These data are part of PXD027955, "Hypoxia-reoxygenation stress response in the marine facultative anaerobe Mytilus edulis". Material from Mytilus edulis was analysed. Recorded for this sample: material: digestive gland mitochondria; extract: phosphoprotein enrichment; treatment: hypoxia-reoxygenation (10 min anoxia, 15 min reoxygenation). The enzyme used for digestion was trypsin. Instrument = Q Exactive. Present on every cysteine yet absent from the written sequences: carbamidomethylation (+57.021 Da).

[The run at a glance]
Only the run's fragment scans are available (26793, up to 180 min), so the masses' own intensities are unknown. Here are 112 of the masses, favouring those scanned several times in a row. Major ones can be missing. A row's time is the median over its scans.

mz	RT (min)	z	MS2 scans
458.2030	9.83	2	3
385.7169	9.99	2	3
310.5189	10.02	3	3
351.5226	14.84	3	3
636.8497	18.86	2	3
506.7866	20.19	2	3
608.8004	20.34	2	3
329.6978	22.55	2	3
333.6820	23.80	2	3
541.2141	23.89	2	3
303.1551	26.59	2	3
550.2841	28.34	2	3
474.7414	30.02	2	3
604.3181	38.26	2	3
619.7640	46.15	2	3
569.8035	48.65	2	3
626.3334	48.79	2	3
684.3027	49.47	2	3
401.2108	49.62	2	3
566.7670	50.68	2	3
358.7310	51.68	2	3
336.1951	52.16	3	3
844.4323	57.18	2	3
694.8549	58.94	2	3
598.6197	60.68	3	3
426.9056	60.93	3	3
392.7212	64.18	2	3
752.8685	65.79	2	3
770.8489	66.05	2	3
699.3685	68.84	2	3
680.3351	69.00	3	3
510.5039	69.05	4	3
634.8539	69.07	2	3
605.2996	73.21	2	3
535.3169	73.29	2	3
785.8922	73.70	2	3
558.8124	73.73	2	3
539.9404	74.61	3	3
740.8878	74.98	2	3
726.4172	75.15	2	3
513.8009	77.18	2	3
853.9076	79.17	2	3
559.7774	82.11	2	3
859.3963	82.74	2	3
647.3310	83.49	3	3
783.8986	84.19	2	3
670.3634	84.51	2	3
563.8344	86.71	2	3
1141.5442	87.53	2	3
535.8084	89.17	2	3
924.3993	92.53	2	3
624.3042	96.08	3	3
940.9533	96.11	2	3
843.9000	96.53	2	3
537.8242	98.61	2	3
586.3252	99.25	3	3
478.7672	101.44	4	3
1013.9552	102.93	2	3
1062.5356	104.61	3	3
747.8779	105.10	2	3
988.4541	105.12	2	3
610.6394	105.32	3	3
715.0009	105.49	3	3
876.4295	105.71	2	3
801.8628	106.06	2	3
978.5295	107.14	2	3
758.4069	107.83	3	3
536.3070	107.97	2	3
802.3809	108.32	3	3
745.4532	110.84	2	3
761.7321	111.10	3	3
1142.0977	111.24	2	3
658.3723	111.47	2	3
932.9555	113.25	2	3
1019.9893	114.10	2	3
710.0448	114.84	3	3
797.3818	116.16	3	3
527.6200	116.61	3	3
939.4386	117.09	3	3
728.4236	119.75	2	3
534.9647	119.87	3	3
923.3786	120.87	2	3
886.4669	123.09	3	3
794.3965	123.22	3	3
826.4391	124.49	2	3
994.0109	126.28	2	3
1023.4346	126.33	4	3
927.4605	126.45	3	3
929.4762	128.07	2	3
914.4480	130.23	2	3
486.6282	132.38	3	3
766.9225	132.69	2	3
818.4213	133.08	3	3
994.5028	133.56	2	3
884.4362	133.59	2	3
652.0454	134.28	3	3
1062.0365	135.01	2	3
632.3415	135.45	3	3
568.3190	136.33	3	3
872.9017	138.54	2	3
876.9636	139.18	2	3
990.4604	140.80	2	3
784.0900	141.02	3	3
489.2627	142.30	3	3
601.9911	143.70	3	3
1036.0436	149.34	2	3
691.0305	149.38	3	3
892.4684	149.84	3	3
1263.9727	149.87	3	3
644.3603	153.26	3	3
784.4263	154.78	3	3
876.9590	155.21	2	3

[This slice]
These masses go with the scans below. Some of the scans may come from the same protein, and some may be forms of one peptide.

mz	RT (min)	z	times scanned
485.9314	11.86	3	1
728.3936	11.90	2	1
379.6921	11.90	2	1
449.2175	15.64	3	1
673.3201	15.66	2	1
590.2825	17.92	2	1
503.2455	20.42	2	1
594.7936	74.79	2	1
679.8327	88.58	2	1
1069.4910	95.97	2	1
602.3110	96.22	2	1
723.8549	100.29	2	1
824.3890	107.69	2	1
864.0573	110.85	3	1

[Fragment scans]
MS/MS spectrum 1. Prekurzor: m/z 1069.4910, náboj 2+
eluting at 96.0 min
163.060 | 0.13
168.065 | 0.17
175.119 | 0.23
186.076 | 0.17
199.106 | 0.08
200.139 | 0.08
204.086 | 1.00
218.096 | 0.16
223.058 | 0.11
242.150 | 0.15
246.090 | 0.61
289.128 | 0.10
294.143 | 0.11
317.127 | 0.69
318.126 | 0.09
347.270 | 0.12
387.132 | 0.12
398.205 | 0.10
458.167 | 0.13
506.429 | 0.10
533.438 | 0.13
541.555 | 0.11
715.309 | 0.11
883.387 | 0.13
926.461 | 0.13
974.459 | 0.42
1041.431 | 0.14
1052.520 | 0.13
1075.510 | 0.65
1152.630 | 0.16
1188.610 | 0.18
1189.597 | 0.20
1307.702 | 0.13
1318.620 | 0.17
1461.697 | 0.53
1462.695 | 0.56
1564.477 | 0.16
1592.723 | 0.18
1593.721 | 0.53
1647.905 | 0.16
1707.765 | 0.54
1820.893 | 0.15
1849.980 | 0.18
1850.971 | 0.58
Best candidate: NMAIDMGSEITSQNNQLDR as its M+1 isotope
Confidence: confident
Other candidates: -
From: Synaptosomal-associated protein (MEDL_64888, A0A8S3VAL0)
Peak labels: 175.119 [y1 +R], 974.459 [y8], 1075.510 [y9 +T], 1188.610 [y10 +I], 1461.697 [y13 +GSE], 1592.723 [y14 +M], 1707.765 [y15 +D], 246.090 [b2 +NM], 317.127 [b3 +A], 218.096 [a2], 289.128 [a3], 1462.695 [y13 13C], 1593.721 [y14 13C]

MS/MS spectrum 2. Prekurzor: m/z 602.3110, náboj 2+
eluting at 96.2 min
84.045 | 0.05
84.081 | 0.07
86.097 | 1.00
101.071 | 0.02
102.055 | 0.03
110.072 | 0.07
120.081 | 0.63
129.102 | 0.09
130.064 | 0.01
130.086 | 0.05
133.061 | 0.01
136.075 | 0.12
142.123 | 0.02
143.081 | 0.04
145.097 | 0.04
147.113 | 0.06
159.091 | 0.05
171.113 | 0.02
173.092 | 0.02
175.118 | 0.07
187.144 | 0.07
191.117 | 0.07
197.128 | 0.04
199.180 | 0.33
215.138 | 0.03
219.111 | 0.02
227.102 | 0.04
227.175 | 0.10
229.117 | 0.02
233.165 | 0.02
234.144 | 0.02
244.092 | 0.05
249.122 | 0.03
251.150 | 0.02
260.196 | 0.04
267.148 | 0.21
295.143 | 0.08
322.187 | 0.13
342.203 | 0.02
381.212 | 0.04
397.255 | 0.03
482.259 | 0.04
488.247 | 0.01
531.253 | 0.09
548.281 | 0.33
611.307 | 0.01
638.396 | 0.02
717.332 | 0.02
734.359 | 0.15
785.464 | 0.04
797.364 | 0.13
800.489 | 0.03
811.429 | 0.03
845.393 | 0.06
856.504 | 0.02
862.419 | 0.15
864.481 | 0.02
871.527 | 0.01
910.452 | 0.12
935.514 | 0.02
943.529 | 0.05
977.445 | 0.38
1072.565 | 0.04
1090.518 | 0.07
Best candidate: IIDQWPEFR
Confidence: confident
Other candidates: -
From: PNKP (MEDL_37286, A0A8S3SZG6)
Peak labels: 175.118 [y1 +R], 322.187 [y2 +F], 548.281 [y4 +PE], 734.359 [y5 +W], 862.419 [y6 +Q], 977.445 [y7 +D], 227.175 [b2 +II], 342.203 [b3 +D], 531.253 [y4-NH3], 717.332 [y5-NH3], 845.393 [y6-NH3], 199.180 [a2], 227.102 [int PE], 229.117 [int ID], 244.092 [int DQ], 84.045 [Imm-E-H2O], 86.097 [Imm-L/I], 101.071 [Imm-Q], 102.055 [Imm-E], 120.081 [Imm-F], 159.091 [Imm-W]

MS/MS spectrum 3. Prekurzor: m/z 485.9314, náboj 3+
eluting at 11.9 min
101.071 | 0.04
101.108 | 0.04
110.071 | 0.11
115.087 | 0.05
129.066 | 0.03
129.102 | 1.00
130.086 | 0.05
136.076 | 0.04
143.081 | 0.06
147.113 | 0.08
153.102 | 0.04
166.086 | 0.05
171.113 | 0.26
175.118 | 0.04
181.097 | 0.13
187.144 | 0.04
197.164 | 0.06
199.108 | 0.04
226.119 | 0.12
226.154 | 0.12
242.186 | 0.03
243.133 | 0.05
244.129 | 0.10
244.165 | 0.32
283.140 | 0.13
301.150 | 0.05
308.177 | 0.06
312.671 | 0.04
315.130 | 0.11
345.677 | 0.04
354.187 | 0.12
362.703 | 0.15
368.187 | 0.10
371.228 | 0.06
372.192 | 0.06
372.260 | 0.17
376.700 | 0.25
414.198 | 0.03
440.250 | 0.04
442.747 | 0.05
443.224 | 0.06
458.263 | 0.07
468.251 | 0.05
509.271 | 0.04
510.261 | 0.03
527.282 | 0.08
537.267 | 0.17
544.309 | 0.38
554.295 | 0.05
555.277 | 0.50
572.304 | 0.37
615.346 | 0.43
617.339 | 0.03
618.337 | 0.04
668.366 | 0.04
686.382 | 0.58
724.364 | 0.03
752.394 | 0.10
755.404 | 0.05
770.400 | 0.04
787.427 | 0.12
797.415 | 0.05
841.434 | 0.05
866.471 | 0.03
Best candidate: KIESNPTAAGDKPK
Confidence: confident
Other candidates: -
From: Peptidyl-prolyl cis-trans isomerase (MEDL_31887, A0A8S3SEX5)
Peak labels: 147.113 [y1 +K], 244.165 [y2 +P], 372.260 [y3 +K], 544.309 [y5 +GD], 615.346 [y6 +A], 308.177 [y6++], 686.382 [y7 +A], 787.427 [y8 +T], 442.747 [y9++ +P], 242.186 [b2 +KI], 371.228 [b3 +E], 458.263 [b4 +S], 572.304 [b5 +N], 770.400 [b7 +PT], 841.434 [b8 +A], 129.102 [y1-H2O], 130.086 [y1-NH3], 226.154 [y2-H2O], 527.282 [y5-NH3], 668.366 [y7-H2O], 866.471 [y9-H2O], 440.250 [b4-H2O], 554.295 [b5-H2O], 555.277 [b5-NH3], 752.394 [b7-H2O], 376.700 [b7-H2O++], 101.108 [a1], 101.071 [int AG-CO], 115.087 [int AA-CO], 129.066 [int AG], 143.081 [int AA], 171.113 [int PT-CO], 181.097 [int PT-H2O], 199.108 [int PT], 243.133 [int IE], 244.129 [int DK], 301.150 [int GDK], 315.130 [int AAGD]

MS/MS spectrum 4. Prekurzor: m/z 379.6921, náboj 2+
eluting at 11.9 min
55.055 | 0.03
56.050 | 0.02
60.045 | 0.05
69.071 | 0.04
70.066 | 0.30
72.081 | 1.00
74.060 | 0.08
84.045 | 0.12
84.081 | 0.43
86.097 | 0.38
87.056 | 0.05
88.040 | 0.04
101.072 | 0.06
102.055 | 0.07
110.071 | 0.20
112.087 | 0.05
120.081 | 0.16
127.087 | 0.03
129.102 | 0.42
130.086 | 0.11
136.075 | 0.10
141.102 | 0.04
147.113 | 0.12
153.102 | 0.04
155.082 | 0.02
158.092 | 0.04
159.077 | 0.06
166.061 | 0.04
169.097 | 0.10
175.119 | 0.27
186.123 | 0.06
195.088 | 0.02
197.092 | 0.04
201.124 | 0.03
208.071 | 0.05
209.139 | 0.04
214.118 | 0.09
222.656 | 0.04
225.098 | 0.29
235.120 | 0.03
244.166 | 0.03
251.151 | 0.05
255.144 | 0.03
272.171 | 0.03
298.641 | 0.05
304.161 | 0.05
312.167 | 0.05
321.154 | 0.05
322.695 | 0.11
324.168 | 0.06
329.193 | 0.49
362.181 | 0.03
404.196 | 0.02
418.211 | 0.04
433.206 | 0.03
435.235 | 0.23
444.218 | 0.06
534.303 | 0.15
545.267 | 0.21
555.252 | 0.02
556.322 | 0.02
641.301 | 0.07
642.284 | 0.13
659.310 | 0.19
Best candidate: VNTDGPR
Confidence: confident
Other candidates: -
From: Synaptosomal-associated protein (MEDL_64888, A0A8S3VAL0)
Peak labels: 175.119 [y1 +R], 272.171 [y2 +P], 329.193 [y3 +G], 444.218 [y4 +D], 545.267 [y5 +T], 659.310 [y6 +N], 214.118 [b2 +VN], 158.092 [y1-NH3], 255.144 [y2-NH3], 312.167 [y3-NH3], 641.301 [y6-H2O], 642.284 [y6-NH3], 321.154 [y6-H2O++], 197.092 [b2-NH3], 186.123 [a2], 127.087 [int GP-CO], 155.082 [int GP], 70.066 [Imm-P], 72.081 [Imm-V], 74.060 [Imm-T], 87.056 [Imm-N], 88.040 [Imm-D], 112.087 [Imm-R-NH3]

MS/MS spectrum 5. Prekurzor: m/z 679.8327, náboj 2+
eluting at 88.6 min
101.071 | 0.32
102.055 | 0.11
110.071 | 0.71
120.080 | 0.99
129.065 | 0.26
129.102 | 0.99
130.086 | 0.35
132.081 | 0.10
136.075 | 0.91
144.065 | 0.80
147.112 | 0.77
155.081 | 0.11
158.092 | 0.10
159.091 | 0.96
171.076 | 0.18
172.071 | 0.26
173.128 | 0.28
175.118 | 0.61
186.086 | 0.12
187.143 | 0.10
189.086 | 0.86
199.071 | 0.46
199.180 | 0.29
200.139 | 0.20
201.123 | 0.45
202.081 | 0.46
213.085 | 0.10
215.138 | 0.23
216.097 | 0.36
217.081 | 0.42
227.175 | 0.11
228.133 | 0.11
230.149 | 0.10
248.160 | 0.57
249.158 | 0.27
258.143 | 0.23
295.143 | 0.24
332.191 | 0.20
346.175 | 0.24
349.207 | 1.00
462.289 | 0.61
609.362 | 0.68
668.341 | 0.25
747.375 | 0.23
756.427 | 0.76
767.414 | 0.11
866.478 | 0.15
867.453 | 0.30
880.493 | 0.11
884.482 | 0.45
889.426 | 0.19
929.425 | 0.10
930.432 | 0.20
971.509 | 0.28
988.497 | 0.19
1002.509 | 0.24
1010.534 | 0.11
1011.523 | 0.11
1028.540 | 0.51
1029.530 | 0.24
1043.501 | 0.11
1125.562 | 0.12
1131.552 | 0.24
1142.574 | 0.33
Best candidate: DTNGSQFFLTTK
Confidence: confident
Other candidates: -
From: Peptidyl-prolyl cis-trans isomerase (MEDL_31887, A0A8S3SEX5)
Peak labels: 147.112 [y1 +K], 248.160 [y2 +T], 349.207 [y3 +T], 462.289 [y4 +L], 609.362 [y5 +F], 756.427 [y6 +F], 884.482 [y7 +Q], 971.509 [y8 +S], 1028.540 [y9 +G], 1142.574 [y10 +N], 217.081 [b2 +DT], 129.102 [y1-H2O], 130.086 [y1-NH3], 230.149 [y2-H2O], 866.478 [y7-H2O], 867.453 [y7-NH3], 1010.534 [y9-H2O], 1011.523 [y9-NH3], 1125.562 [y10-NH3], 199.071 [b2-H2O], 189.086 [a2], 172.071 [int NG], 187.143 [int LT-CO], 215.138 [int LT], 216.097 [int TN], 295.143 [int FF], 101.071 [Imm-Q], 120.080 [Imm-F]

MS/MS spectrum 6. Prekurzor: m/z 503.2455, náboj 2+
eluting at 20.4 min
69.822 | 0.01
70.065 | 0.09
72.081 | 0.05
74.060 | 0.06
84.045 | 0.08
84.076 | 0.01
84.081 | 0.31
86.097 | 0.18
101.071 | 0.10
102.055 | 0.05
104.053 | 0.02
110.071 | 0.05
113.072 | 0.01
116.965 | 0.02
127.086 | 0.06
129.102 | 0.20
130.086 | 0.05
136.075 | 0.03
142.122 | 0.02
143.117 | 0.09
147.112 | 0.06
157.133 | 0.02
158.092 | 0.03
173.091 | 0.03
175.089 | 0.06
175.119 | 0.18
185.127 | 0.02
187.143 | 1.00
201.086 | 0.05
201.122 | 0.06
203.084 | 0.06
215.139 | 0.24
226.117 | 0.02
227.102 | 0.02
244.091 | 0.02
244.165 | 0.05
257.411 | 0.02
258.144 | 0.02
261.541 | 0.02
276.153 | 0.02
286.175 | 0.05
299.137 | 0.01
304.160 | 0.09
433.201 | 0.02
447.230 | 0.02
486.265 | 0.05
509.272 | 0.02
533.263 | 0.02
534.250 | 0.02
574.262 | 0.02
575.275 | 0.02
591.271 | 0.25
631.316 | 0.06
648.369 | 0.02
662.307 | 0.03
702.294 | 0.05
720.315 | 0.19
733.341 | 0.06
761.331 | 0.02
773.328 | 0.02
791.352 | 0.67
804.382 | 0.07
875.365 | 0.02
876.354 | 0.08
Best candidate: TLAEGTEER
Confidence: confident
Other candidates: -
From: Peptidyl-prolyl cis-trans isomerase (MEDL_31887, A0A8S3SEX5)
Peak labels: 175.119 [y1 +R], 304.160 [y2 +E], 433.201 [y3 +E], 534.250 [y4 +T], 591.271 [y5 +G], 720.315 [y6 +E], 791.352 [y7 +A], 215.139 [b2 +TL], 286.175 [b3 +A], 158.092 [y1-NH3], 74.060 [a1], 187.143 [a2], 157.133 [int LA-CO], 173.091 [int AE-CO], 185.127 [int LA], 201.086 [int AE], 84.045 [Imm-E-H2O], 86.097 [Imm-L/I], 102.055 [Imm-E]

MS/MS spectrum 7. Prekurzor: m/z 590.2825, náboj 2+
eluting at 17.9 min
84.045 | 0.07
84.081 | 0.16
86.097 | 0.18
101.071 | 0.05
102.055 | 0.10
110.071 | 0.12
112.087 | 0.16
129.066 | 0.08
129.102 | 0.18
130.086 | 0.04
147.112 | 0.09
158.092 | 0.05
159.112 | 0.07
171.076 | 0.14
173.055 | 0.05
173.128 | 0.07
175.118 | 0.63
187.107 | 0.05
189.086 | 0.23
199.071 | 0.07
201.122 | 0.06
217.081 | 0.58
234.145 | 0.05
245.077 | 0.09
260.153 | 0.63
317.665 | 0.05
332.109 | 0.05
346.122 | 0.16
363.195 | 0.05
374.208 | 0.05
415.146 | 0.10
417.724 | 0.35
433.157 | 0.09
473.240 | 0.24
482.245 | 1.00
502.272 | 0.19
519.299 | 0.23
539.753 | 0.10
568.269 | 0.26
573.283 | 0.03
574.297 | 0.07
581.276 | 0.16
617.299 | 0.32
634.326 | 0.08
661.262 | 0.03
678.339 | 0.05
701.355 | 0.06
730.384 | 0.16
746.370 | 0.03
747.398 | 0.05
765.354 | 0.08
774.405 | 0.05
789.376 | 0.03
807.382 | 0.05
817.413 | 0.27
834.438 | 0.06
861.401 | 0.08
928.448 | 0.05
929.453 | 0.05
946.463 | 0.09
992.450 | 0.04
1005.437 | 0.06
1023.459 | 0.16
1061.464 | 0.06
Best candidate: TDESLDSTRR
Confidence: confident
Other candidates: -
From: Synaptosomal-associated protein (MEDL_64888, A0A8S3VAL0)
Peak labels: 175.118 [y1 +R], 519.299 [y4 +STR], 634.326 [y5 +D], 317.665 [y5++], 747.398 [y6 +L], 374.208 [y6++], 834.438 [y7 +S], 417.724 [y7++], 482.245 [y8++ +E], 539.753 [y9++ +D], 217.081 [b2 +TD], 346.122 [b3 +E], 433.157 [b4 +S], 661.262 [b6 +LD], 1005.437 [b9 +STR], 158.092 [y1-NH3], 502.272 [y4-NH3], 617.299 [y5-NH3], 730.384 [y6-NH3], 817.413 [y7-NH3], 946.463 [y8-NH3], 473.240 [y8-H2O++], 199.071 [b2-H2O], 415.146 [b4-H2O], 189.086 [a2], 581.276 [p-H2O++], 173.128 [int SL-CO], 201.122 [int SL], 245.077 [int DE], 332.109 [int DES], 84.045 [Imm-E-H2O], 86.097 [Imm-L/I], 102.055 [Imm-E], 112.087 [Imm-R-NH3]

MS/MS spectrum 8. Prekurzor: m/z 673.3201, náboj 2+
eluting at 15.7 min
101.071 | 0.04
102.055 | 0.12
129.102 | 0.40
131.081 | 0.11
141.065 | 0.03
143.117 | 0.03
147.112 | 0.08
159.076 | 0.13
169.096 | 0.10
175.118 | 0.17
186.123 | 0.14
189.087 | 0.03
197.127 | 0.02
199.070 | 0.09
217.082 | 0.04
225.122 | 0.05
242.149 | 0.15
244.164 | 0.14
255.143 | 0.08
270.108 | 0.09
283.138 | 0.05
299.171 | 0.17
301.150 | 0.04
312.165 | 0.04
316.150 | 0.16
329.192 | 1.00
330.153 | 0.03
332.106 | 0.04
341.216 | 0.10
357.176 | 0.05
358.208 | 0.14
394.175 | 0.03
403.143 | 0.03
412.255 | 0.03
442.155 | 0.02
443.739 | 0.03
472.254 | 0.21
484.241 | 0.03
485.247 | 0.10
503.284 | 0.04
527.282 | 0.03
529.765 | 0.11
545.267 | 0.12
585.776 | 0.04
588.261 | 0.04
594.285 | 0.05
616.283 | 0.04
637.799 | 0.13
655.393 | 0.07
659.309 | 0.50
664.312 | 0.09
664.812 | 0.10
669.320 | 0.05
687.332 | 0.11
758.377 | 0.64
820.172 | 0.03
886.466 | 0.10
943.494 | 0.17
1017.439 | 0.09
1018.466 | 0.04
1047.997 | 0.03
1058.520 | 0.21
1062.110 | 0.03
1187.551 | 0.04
Compared with scan 4, the neutral mass is about 587.26 Da heavier. The peaks in common include scan 4's y1, y3, y5 and y6.
Best candidate: ASEDGKVNTDGPR
Confidence: confident
Other candidates: -
From: Synaptosomal-associated protein (MEDL_64888, A0A8S3VAL0)
Peak labels: 175.118 [y1 +R], 329.192 [y3 +GP], 545.267 [y5 +TD], 659.309 [y6 +N], 758.377 [y7 +V], 886.466 [y8 +K], 443.739 [y8++], 943.494 [y9 +G], 472.254 [y9++], 1058.520 [y10 +D], 529.765 [y10++], 1187.551 [y11 +E], 594.285 [y11++], 637.799 [y12++ +S], 159.076 [b2 +AS], 403.143 [b4 +ED], 588.261 [b6 +GK], 687.332 [b7 +V], 1017.439 [b10 +NTD], 255.143 [y2-NH3], 312.165 [y3-NH3], 585.776 [y11-NH3++], 141.065 [b2-H2O], 270.108 [b3-H2O], 442.155 [b5-H2O], 669.320 [b7-H2O], 131.081 [a2], 664.312 [p-H2O++], 664.812 [p-NH3++], 186.123 [int GK], 189.087 [int SE-CO], 199.070 [int SE-H2O], 217.082 [int SE], 301.150 [int DGK], 332.106 [int SED], 102.055 [Imm-E]

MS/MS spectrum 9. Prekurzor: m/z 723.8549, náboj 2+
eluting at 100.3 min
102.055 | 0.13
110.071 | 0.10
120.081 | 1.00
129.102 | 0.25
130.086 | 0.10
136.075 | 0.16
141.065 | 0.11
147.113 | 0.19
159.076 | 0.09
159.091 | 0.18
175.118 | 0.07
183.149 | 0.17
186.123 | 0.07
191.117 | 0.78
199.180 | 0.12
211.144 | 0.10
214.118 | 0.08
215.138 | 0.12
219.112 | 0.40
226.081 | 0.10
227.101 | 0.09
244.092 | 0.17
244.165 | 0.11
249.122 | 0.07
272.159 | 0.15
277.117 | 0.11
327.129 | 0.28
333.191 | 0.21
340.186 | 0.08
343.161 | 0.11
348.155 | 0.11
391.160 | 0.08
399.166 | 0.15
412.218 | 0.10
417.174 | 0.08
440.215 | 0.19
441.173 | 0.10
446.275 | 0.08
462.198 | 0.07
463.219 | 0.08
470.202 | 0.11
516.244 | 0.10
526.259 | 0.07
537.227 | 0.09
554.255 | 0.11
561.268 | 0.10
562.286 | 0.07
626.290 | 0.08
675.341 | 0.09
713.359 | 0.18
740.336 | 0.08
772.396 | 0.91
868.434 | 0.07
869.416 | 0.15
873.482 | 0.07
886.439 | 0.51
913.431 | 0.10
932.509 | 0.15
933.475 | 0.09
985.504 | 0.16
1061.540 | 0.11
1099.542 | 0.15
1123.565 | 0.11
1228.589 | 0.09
Best candidate: AFENVNPNDLWK
Confidence: confident
Other candidates: -
From: PNKP (MEDL_37286, A0A8S3SZG6)
Peak labels: 147.113 [y1 +K], 333.191 [y2 +W], 446.275 [y3 +L], 675.341 [y5 +ND], 772.396 [y6 +P], 886.439 [y7 +N], 985.504 [y8 +V], 1099.542 [y9 +N], 1228.589 [y10 +E], 219.112 [b2 +AF], 348.155 [b3 +E], 462.198 [b4 +N], 561.268 [b5 +V], 129.102 [y1-H2O], 130.086 [y1-NH3], 868.434 [y7-H2O], 869.416 [y7-NH3], 191.117 [a2], 186.123 [int NV-CO], 214.118 [int NV], 226.081 [int EN-H2O], 244.092 [int EN], 249.122 [int FE-CO], 277.117 [int FE], 327.129 [int PND], 343.161 [int ENV], 391.160 [int FEN], 440.215 [int PNDL], 441.173 [int NPND], 626.290 [int PNDLW], 102.055 [Imm-E], 120.081 [Imm-F], 159.091 [Imm-W]

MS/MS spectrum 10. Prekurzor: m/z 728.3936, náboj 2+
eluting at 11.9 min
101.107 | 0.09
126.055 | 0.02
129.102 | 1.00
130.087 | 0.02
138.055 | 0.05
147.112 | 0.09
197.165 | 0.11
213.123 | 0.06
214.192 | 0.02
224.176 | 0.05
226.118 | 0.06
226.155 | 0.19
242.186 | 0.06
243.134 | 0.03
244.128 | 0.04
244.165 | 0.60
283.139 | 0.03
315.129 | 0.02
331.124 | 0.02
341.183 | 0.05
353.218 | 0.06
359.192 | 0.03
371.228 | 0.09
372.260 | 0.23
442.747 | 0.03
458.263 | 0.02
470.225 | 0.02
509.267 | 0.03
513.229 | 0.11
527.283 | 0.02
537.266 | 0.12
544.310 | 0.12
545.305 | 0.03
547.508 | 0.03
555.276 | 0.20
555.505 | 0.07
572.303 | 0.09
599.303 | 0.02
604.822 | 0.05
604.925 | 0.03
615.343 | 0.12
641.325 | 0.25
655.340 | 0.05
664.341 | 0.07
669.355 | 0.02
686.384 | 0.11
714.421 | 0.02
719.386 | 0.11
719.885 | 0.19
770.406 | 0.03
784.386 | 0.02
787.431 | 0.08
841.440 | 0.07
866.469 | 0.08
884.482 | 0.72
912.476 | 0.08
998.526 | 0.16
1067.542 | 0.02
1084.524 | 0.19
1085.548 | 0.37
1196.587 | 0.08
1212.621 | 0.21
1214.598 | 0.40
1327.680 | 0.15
The same neutral mass as scan 3, in a different charge state and at about the same time. Recurring here: scan 3's y1, y2, y3, y5, y6, y7, y8 and y9++.
Best candidate: KIESNPTAAGDKPK
Confidence: confident
Other candidates: -
From: Peptidyl-prolyl cis-trans isomerase (MEDL_31887, A0A8S3SEX5)
Peak labels: 147.112 [y1 +K], 244.165 [y2 +P], 372.260 [y3 +K], 544.310 [y5 +GD], 615.343 [y6 +A], 686.384 [y7 +A], 787.431 [y8 +T], 884.482 [y9 +P], 442.747 [y9++], 998.526 [y10 +N], 1085.548 [y11 +S], 1214.598 [y12 +E], 1327.680 [y13 +I], 664.341 [y13++], 242.186 [b2 +KI], 371.228 [b3 +E], 458.263 [b4 +S], 572.303 [b5 +N], 669.355 [b6 +P], 770.406 [b7 +T], 841.440 [b8 +A], 912.476 [b9 +A], 1084.524 [b11 +GD], 1212.621 [b12 +K], 655.340 [b13++ +P], 129.102 [y1-H2O], 130.087 [y1-NH3], 226.155 [y2-H2O], 527.283 [y5-NH3], 866.469 [y9-H2O], 1067.542 [y11-H2O], 1196.587 [y12-H2O], 224.176 [b2-H2O], 353.218 [b3-H2O], 555.276 [b5-NH3], 101.107 [a1], 214.192 [a2], 719.386 [p-H2O++], 719.885 [p-NH3++], 243.134 [int IE], 244.128 [int DK], 315.129 [int AAGD], 331.124 [int ESN], 341.183 [int DKP], 513.229 [int PTAAGD]

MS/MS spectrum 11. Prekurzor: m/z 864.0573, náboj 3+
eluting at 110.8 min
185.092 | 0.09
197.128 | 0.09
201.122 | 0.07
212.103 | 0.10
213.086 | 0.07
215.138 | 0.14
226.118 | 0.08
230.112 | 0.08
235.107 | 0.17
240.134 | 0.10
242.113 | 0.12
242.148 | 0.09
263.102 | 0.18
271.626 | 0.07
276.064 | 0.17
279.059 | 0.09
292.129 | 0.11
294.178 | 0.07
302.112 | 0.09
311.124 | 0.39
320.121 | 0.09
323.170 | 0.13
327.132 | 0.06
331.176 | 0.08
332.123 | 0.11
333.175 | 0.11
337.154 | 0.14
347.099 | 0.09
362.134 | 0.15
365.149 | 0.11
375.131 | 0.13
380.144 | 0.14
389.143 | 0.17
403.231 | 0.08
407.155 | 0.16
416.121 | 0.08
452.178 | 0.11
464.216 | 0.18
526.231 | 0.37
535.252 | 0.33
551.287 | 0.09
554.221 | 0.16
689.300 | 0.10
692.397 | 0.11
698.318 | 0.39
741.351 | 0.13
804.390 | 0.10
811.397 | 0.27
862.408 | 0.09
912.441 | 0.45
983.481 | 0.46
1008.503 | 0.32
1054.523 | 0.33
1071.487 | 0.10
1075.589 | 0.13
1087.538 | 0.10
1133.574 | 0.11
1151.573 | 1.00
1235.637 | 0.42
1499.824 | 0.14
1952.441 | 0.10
Best candidate: VCDASAFATQTDGNPAATLYAMGEK as its M+1 isotope
Confidence: leaning
Other candidates: VCDASAFATQTDGN[Deamidated]PAATLYAMGEK (doubtful)
From: PNKP (MEDL_37286, A0A8S3SZG6)
Peak labels under the best match: 333.175 [y3 +GEK], 464.216 [y4 +M], 535.252 [y5 +A], 698.318 [y6 +Y], 811.397 [y7 +L], 912.441 [y8 +T], 983.481 [y9 +A], 1054.523 [y10 +A], 1151.573 [y11 +P], 375.131 [b3 +VCD], 1133.574 [y11-H2O], 212.103 [int ASA-H2O], 230.112 [int ASA], 240.134 [int PAA], 347.099 [int CDA]

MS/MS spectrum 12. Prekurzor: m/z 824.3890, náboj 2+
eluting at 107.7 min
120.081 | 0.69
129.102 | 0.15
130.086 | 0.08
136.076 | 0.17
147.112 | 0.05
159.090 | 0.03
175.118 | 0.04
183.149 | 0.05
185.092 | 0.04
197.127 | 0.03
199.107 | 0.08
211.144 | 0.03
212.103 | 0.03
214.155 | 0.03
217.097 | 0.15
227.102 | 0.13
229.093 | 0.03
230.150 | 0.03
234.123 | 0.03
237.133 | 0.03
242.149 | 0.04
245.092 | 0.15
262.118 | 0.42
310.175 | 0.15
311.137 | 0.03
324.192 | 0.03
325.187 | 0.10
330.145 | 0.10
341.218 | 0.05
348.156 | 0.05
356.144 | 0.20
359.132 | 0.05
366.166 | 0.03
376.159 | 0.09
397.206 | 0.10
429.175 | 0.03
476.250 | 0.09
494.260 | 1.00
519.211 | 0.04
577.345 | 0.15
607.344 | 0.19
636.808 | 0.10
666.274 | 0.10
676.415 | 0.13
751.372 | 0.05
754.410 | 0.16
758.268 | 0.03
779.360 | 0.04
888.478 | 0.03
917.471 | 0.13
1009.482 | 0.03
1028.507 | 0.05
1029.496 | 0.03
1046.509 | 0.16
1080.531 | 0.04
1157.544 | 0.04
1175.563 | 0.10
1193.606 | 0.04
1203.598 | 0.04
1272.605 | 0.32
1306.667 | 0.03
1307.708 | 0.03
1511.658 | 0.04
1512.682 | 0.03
Best candidate: FNNPEEYFLPSYK
Confidence: confident
Other candidates: -
From: PNKP (MEDL_37286, A0A8S3SZG6)
Peak labels: 147.112 [y1 +K], 310.175 [y2 +Y], 397.206 [y3 +S], 494.260 [y4 +P], 607.344 [y5 +L], 754.410 [y6 +F], 917.471 [y7 +Y], 1046.509 [y8 +E], 1175.563 [y9 +E], 1272.605 [y10 +P], 636.808 [y10++], 262.118 [b2 +FN], 376.159 [b3 +N], 129.102 [y1-H2O], 130.086 [y1-NH3], 476.250 [y4-H2O], 1028.507 [y8-H2O], 1029.496 [y8-NH3], 1157.544 [y9-H2O], 245.092 [b2-NH3], 359.132 [b3-NH3], 234.123 [a2], 183.149 [int LP-CO], 185.092 [int PS], 199.107 [int PE-CO], 211.144 [int LP], 212.103 [int NP], 227.102 [int PE], 229.093 [int NN], 311.137 [int YF], 330.145 [int PSY-H2O], 348.156 [int PSY], 356.144 [int PEE], 666.274 [int PEEYF], 779.360 [int PEEYFL], 120.081 [Imm-F], 136.076 [Imm-Y]

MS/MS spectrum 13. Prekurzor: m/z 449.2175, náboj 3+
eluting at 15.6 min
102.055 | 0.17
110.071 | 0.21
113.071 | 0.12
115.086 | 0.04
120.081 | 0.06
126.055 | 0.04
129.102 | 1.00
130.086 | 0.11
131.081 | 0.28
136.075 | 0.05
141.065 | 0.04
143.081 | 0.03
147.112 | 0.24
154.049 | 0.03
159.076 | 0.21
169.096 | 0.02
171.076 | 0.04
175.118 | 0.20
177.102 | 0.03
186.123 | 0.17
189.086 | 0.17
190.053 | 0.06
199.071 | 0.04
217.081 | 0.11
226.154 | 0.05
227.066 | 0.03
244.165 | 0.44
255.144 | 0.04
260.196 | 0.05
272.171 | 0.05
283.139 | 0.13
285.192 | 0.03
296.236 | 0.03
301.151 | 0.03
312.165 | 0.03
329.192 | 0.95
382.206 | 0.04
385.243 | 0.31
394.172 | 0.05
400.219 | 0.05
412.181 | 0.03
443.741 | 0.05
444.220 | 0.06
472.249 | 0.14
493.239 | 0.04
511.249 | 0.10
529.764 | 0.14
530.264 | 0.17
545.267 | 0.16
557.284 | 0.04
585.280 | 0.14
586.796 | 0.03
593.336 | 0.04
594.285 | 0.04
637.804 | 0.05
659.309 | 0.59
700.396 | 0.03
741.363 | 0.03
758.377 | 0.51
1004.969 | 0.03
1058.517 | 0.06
The same neutral mass as scan 8, in a different charge state and at about the same time. Recurring here: scan 8's y6, y7, y8++, y9++, y10, y10++, y11++ and y12++.
Best candidate: ASEDGKVNTDGPR
Confidence: confident
Other candidates: -
From: Synaptosomal-associated protein (MEDL_64888, A0A8S3VAL0)
Peak labels: 175.118 [y1 +R], 272.171 [y2 +P], 329.192 [y3 +G], 444.220 [y4 +D], 545.267 [y5 +T], 659.309 [y6 +N], 758.377 [y7 +V], 443.741 [y8++ +K], 472.249 [y9++ +G], 1058.517 [y10 +D], 529.764 [y10++], 594.285 [y11++ +E], 637.804 [y12++ +S], 159.076 [b2 +AS], 255.144 [y2-NH3], 312.165 [y3-NH3], 585.280 [y11-H2O++], 141.065 [b2-H2O], 131.081 [a2], 186.123 [int GK], 189.086 [int SE-CO], 199.071 [int SE-H2O], 217.081 [int SE], 285.192 [int GKV], 301.151 [int DGK], 400.219 [int DGKV], 102.055 [Imm-E], 530.264 [y10++ 13C]

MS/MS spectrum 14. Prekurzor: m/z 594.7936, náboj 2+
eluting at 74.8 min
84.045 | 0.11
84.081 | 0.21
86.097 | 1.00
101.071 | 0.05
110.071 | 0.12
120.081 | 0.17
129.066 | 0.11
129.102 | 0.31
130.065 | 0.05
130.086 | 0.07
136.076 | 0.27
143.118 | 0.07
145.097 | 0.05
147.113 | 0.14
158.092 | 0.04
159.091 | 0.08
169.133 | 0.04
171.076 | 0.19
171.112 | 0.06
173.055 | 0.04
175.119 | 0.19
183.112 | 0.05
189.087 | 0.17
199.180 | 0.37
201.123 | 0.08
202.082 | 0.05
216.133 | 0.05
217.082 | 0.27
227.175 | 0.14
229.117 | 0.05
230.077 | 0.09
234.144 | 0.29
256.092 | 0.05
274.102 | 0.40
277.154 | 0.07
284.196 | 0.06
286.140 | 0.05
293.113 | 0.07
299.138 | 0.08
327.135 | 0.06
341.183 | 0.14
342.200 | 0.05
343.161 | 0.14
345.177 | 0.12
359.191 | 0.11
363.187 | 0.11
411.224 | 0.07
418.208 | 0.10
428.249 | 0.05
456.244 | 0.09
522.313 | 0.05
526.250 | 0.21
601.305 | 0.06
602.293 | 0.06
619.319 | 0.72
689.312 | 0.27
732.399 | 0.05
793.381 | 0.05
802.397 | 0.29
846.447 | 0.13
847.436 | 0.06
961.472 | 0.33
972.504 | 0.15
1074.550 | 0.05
Best candidate: TDGLLYYESK
Confidence: confident
Other candidates: -
From: PNKP (MEDL_37286, A0A8S3SZG6)
Peak labels: 147.113 [y1 +K], 234.144 [y2 +S], 363.187 [y3 +E], 526.250 [y4 +Y], 689.312 [y5 +Y], 802.397 [y6 +L], 972.504 [y8 +GL], 217.082 [b2 +TD], 274.102 [b3 +G], 129.102 [y1-H2O], 130.086 [y1-NH3], 216.133 [y2-H2O], 345.177 [y3-H2O], 256.092 [b3-H2O], 189.087 [a2], 143.118 [int GL-CO], 171.112 [int GL], 173.055 [int DG], 199.180 [int LL-CO], 227.175 [int LL], 277.154 [int LY], 284.196 [int GLL], 286.140 [int DGL], 293.113 [int YE], 299.138 [int YY-CO], 327.135 [int YY], 84.045 [Imm-E-H2O], 84.081 [Imm-K-NH3], 86.097 [Imm-L/I], 136.076 [Imm-Y]

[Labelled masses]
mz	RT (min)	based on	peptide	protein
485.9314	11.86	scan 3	KIESNPTAAGDKPK	Peptidyl-prolyl cis-trans isomerase (A0A8S3SEX5)
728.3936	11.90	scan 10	KIESNPTAAGDKPK	Peptidyl-prolyl cis-trans isomerase (A0A8S3SEX5)
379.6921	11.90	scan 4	VNTDGPR	Synaptosomal-associated protein (A0A8S3VAL0)
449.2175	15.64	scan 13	ASEDGKVNTDGPR	Synaptosomal-associated protein (A0A8S3VAL0)
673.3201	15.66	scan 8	ASEDGKVNTDGPR	Synaptosomal-associated protein (A0A8S3VAL0)
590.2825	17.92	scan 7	TDESLDSTRR	Synaptosomal-associated protein (A0A8S3VAL0)
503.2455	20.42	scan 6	TLAEGTEER	Peptidyl-prolyl cis-trans isomerase (A0A8S3SEX5)
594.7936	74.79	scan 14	TDGLLYYESK	PNKP (A0A8S3SZG6)
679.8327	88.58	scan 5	DTNGSQFFLTTK	Peptidyl-prolyl cis-trans isomerase (A0A8S3SEX5)
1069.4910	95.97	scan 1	NMAIDMGSEITSQNNQLDR as its M+1 isotope	Synaptosomal-associated protein (A0A8S3VAL0)
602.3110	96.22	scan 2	IIDQWPEFR	PNKP (A0A8S3SZG6)
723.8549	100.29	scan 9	AFENVNPNDLWK	PNKP (A0A8S3SZG6)
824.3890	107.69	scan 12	FNNPEEYFLPSYK	PNKP (A0A8S3SZG6)
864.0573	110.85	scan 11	VCDASAFATQTDGNPAATLYAMGEK as its M+1 isotope (uncertain)	PNKP (A0A8S3SZG6)

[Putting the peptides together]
- Scans 1, 4, 7, 8 and 13: 4 peptides of Synaptosomal-associated protein (MEDL_64888, A0A8S3VAL0). These scans cover residues 25-34, 96-108 and 152-170 of its 196 residues.
- Scans 2, 9, 11, 12 and 14: 5 peptides of PNKP (MEDL_37286, A0A8S3SZG6). These scans cover residues 908-916, 1033-1057, 1192-1203, 1327-1336 and 1488-1500 of its 1506 residues.
- Scans 3, 5, 6 and 10: 3 peptides of Peptidyl-prolyl cis-trans isomerase (MEDL_31887, A0A8S3SEX5). These scans cover residues 61-69, 134-145 and 169-182 of its 208 residues.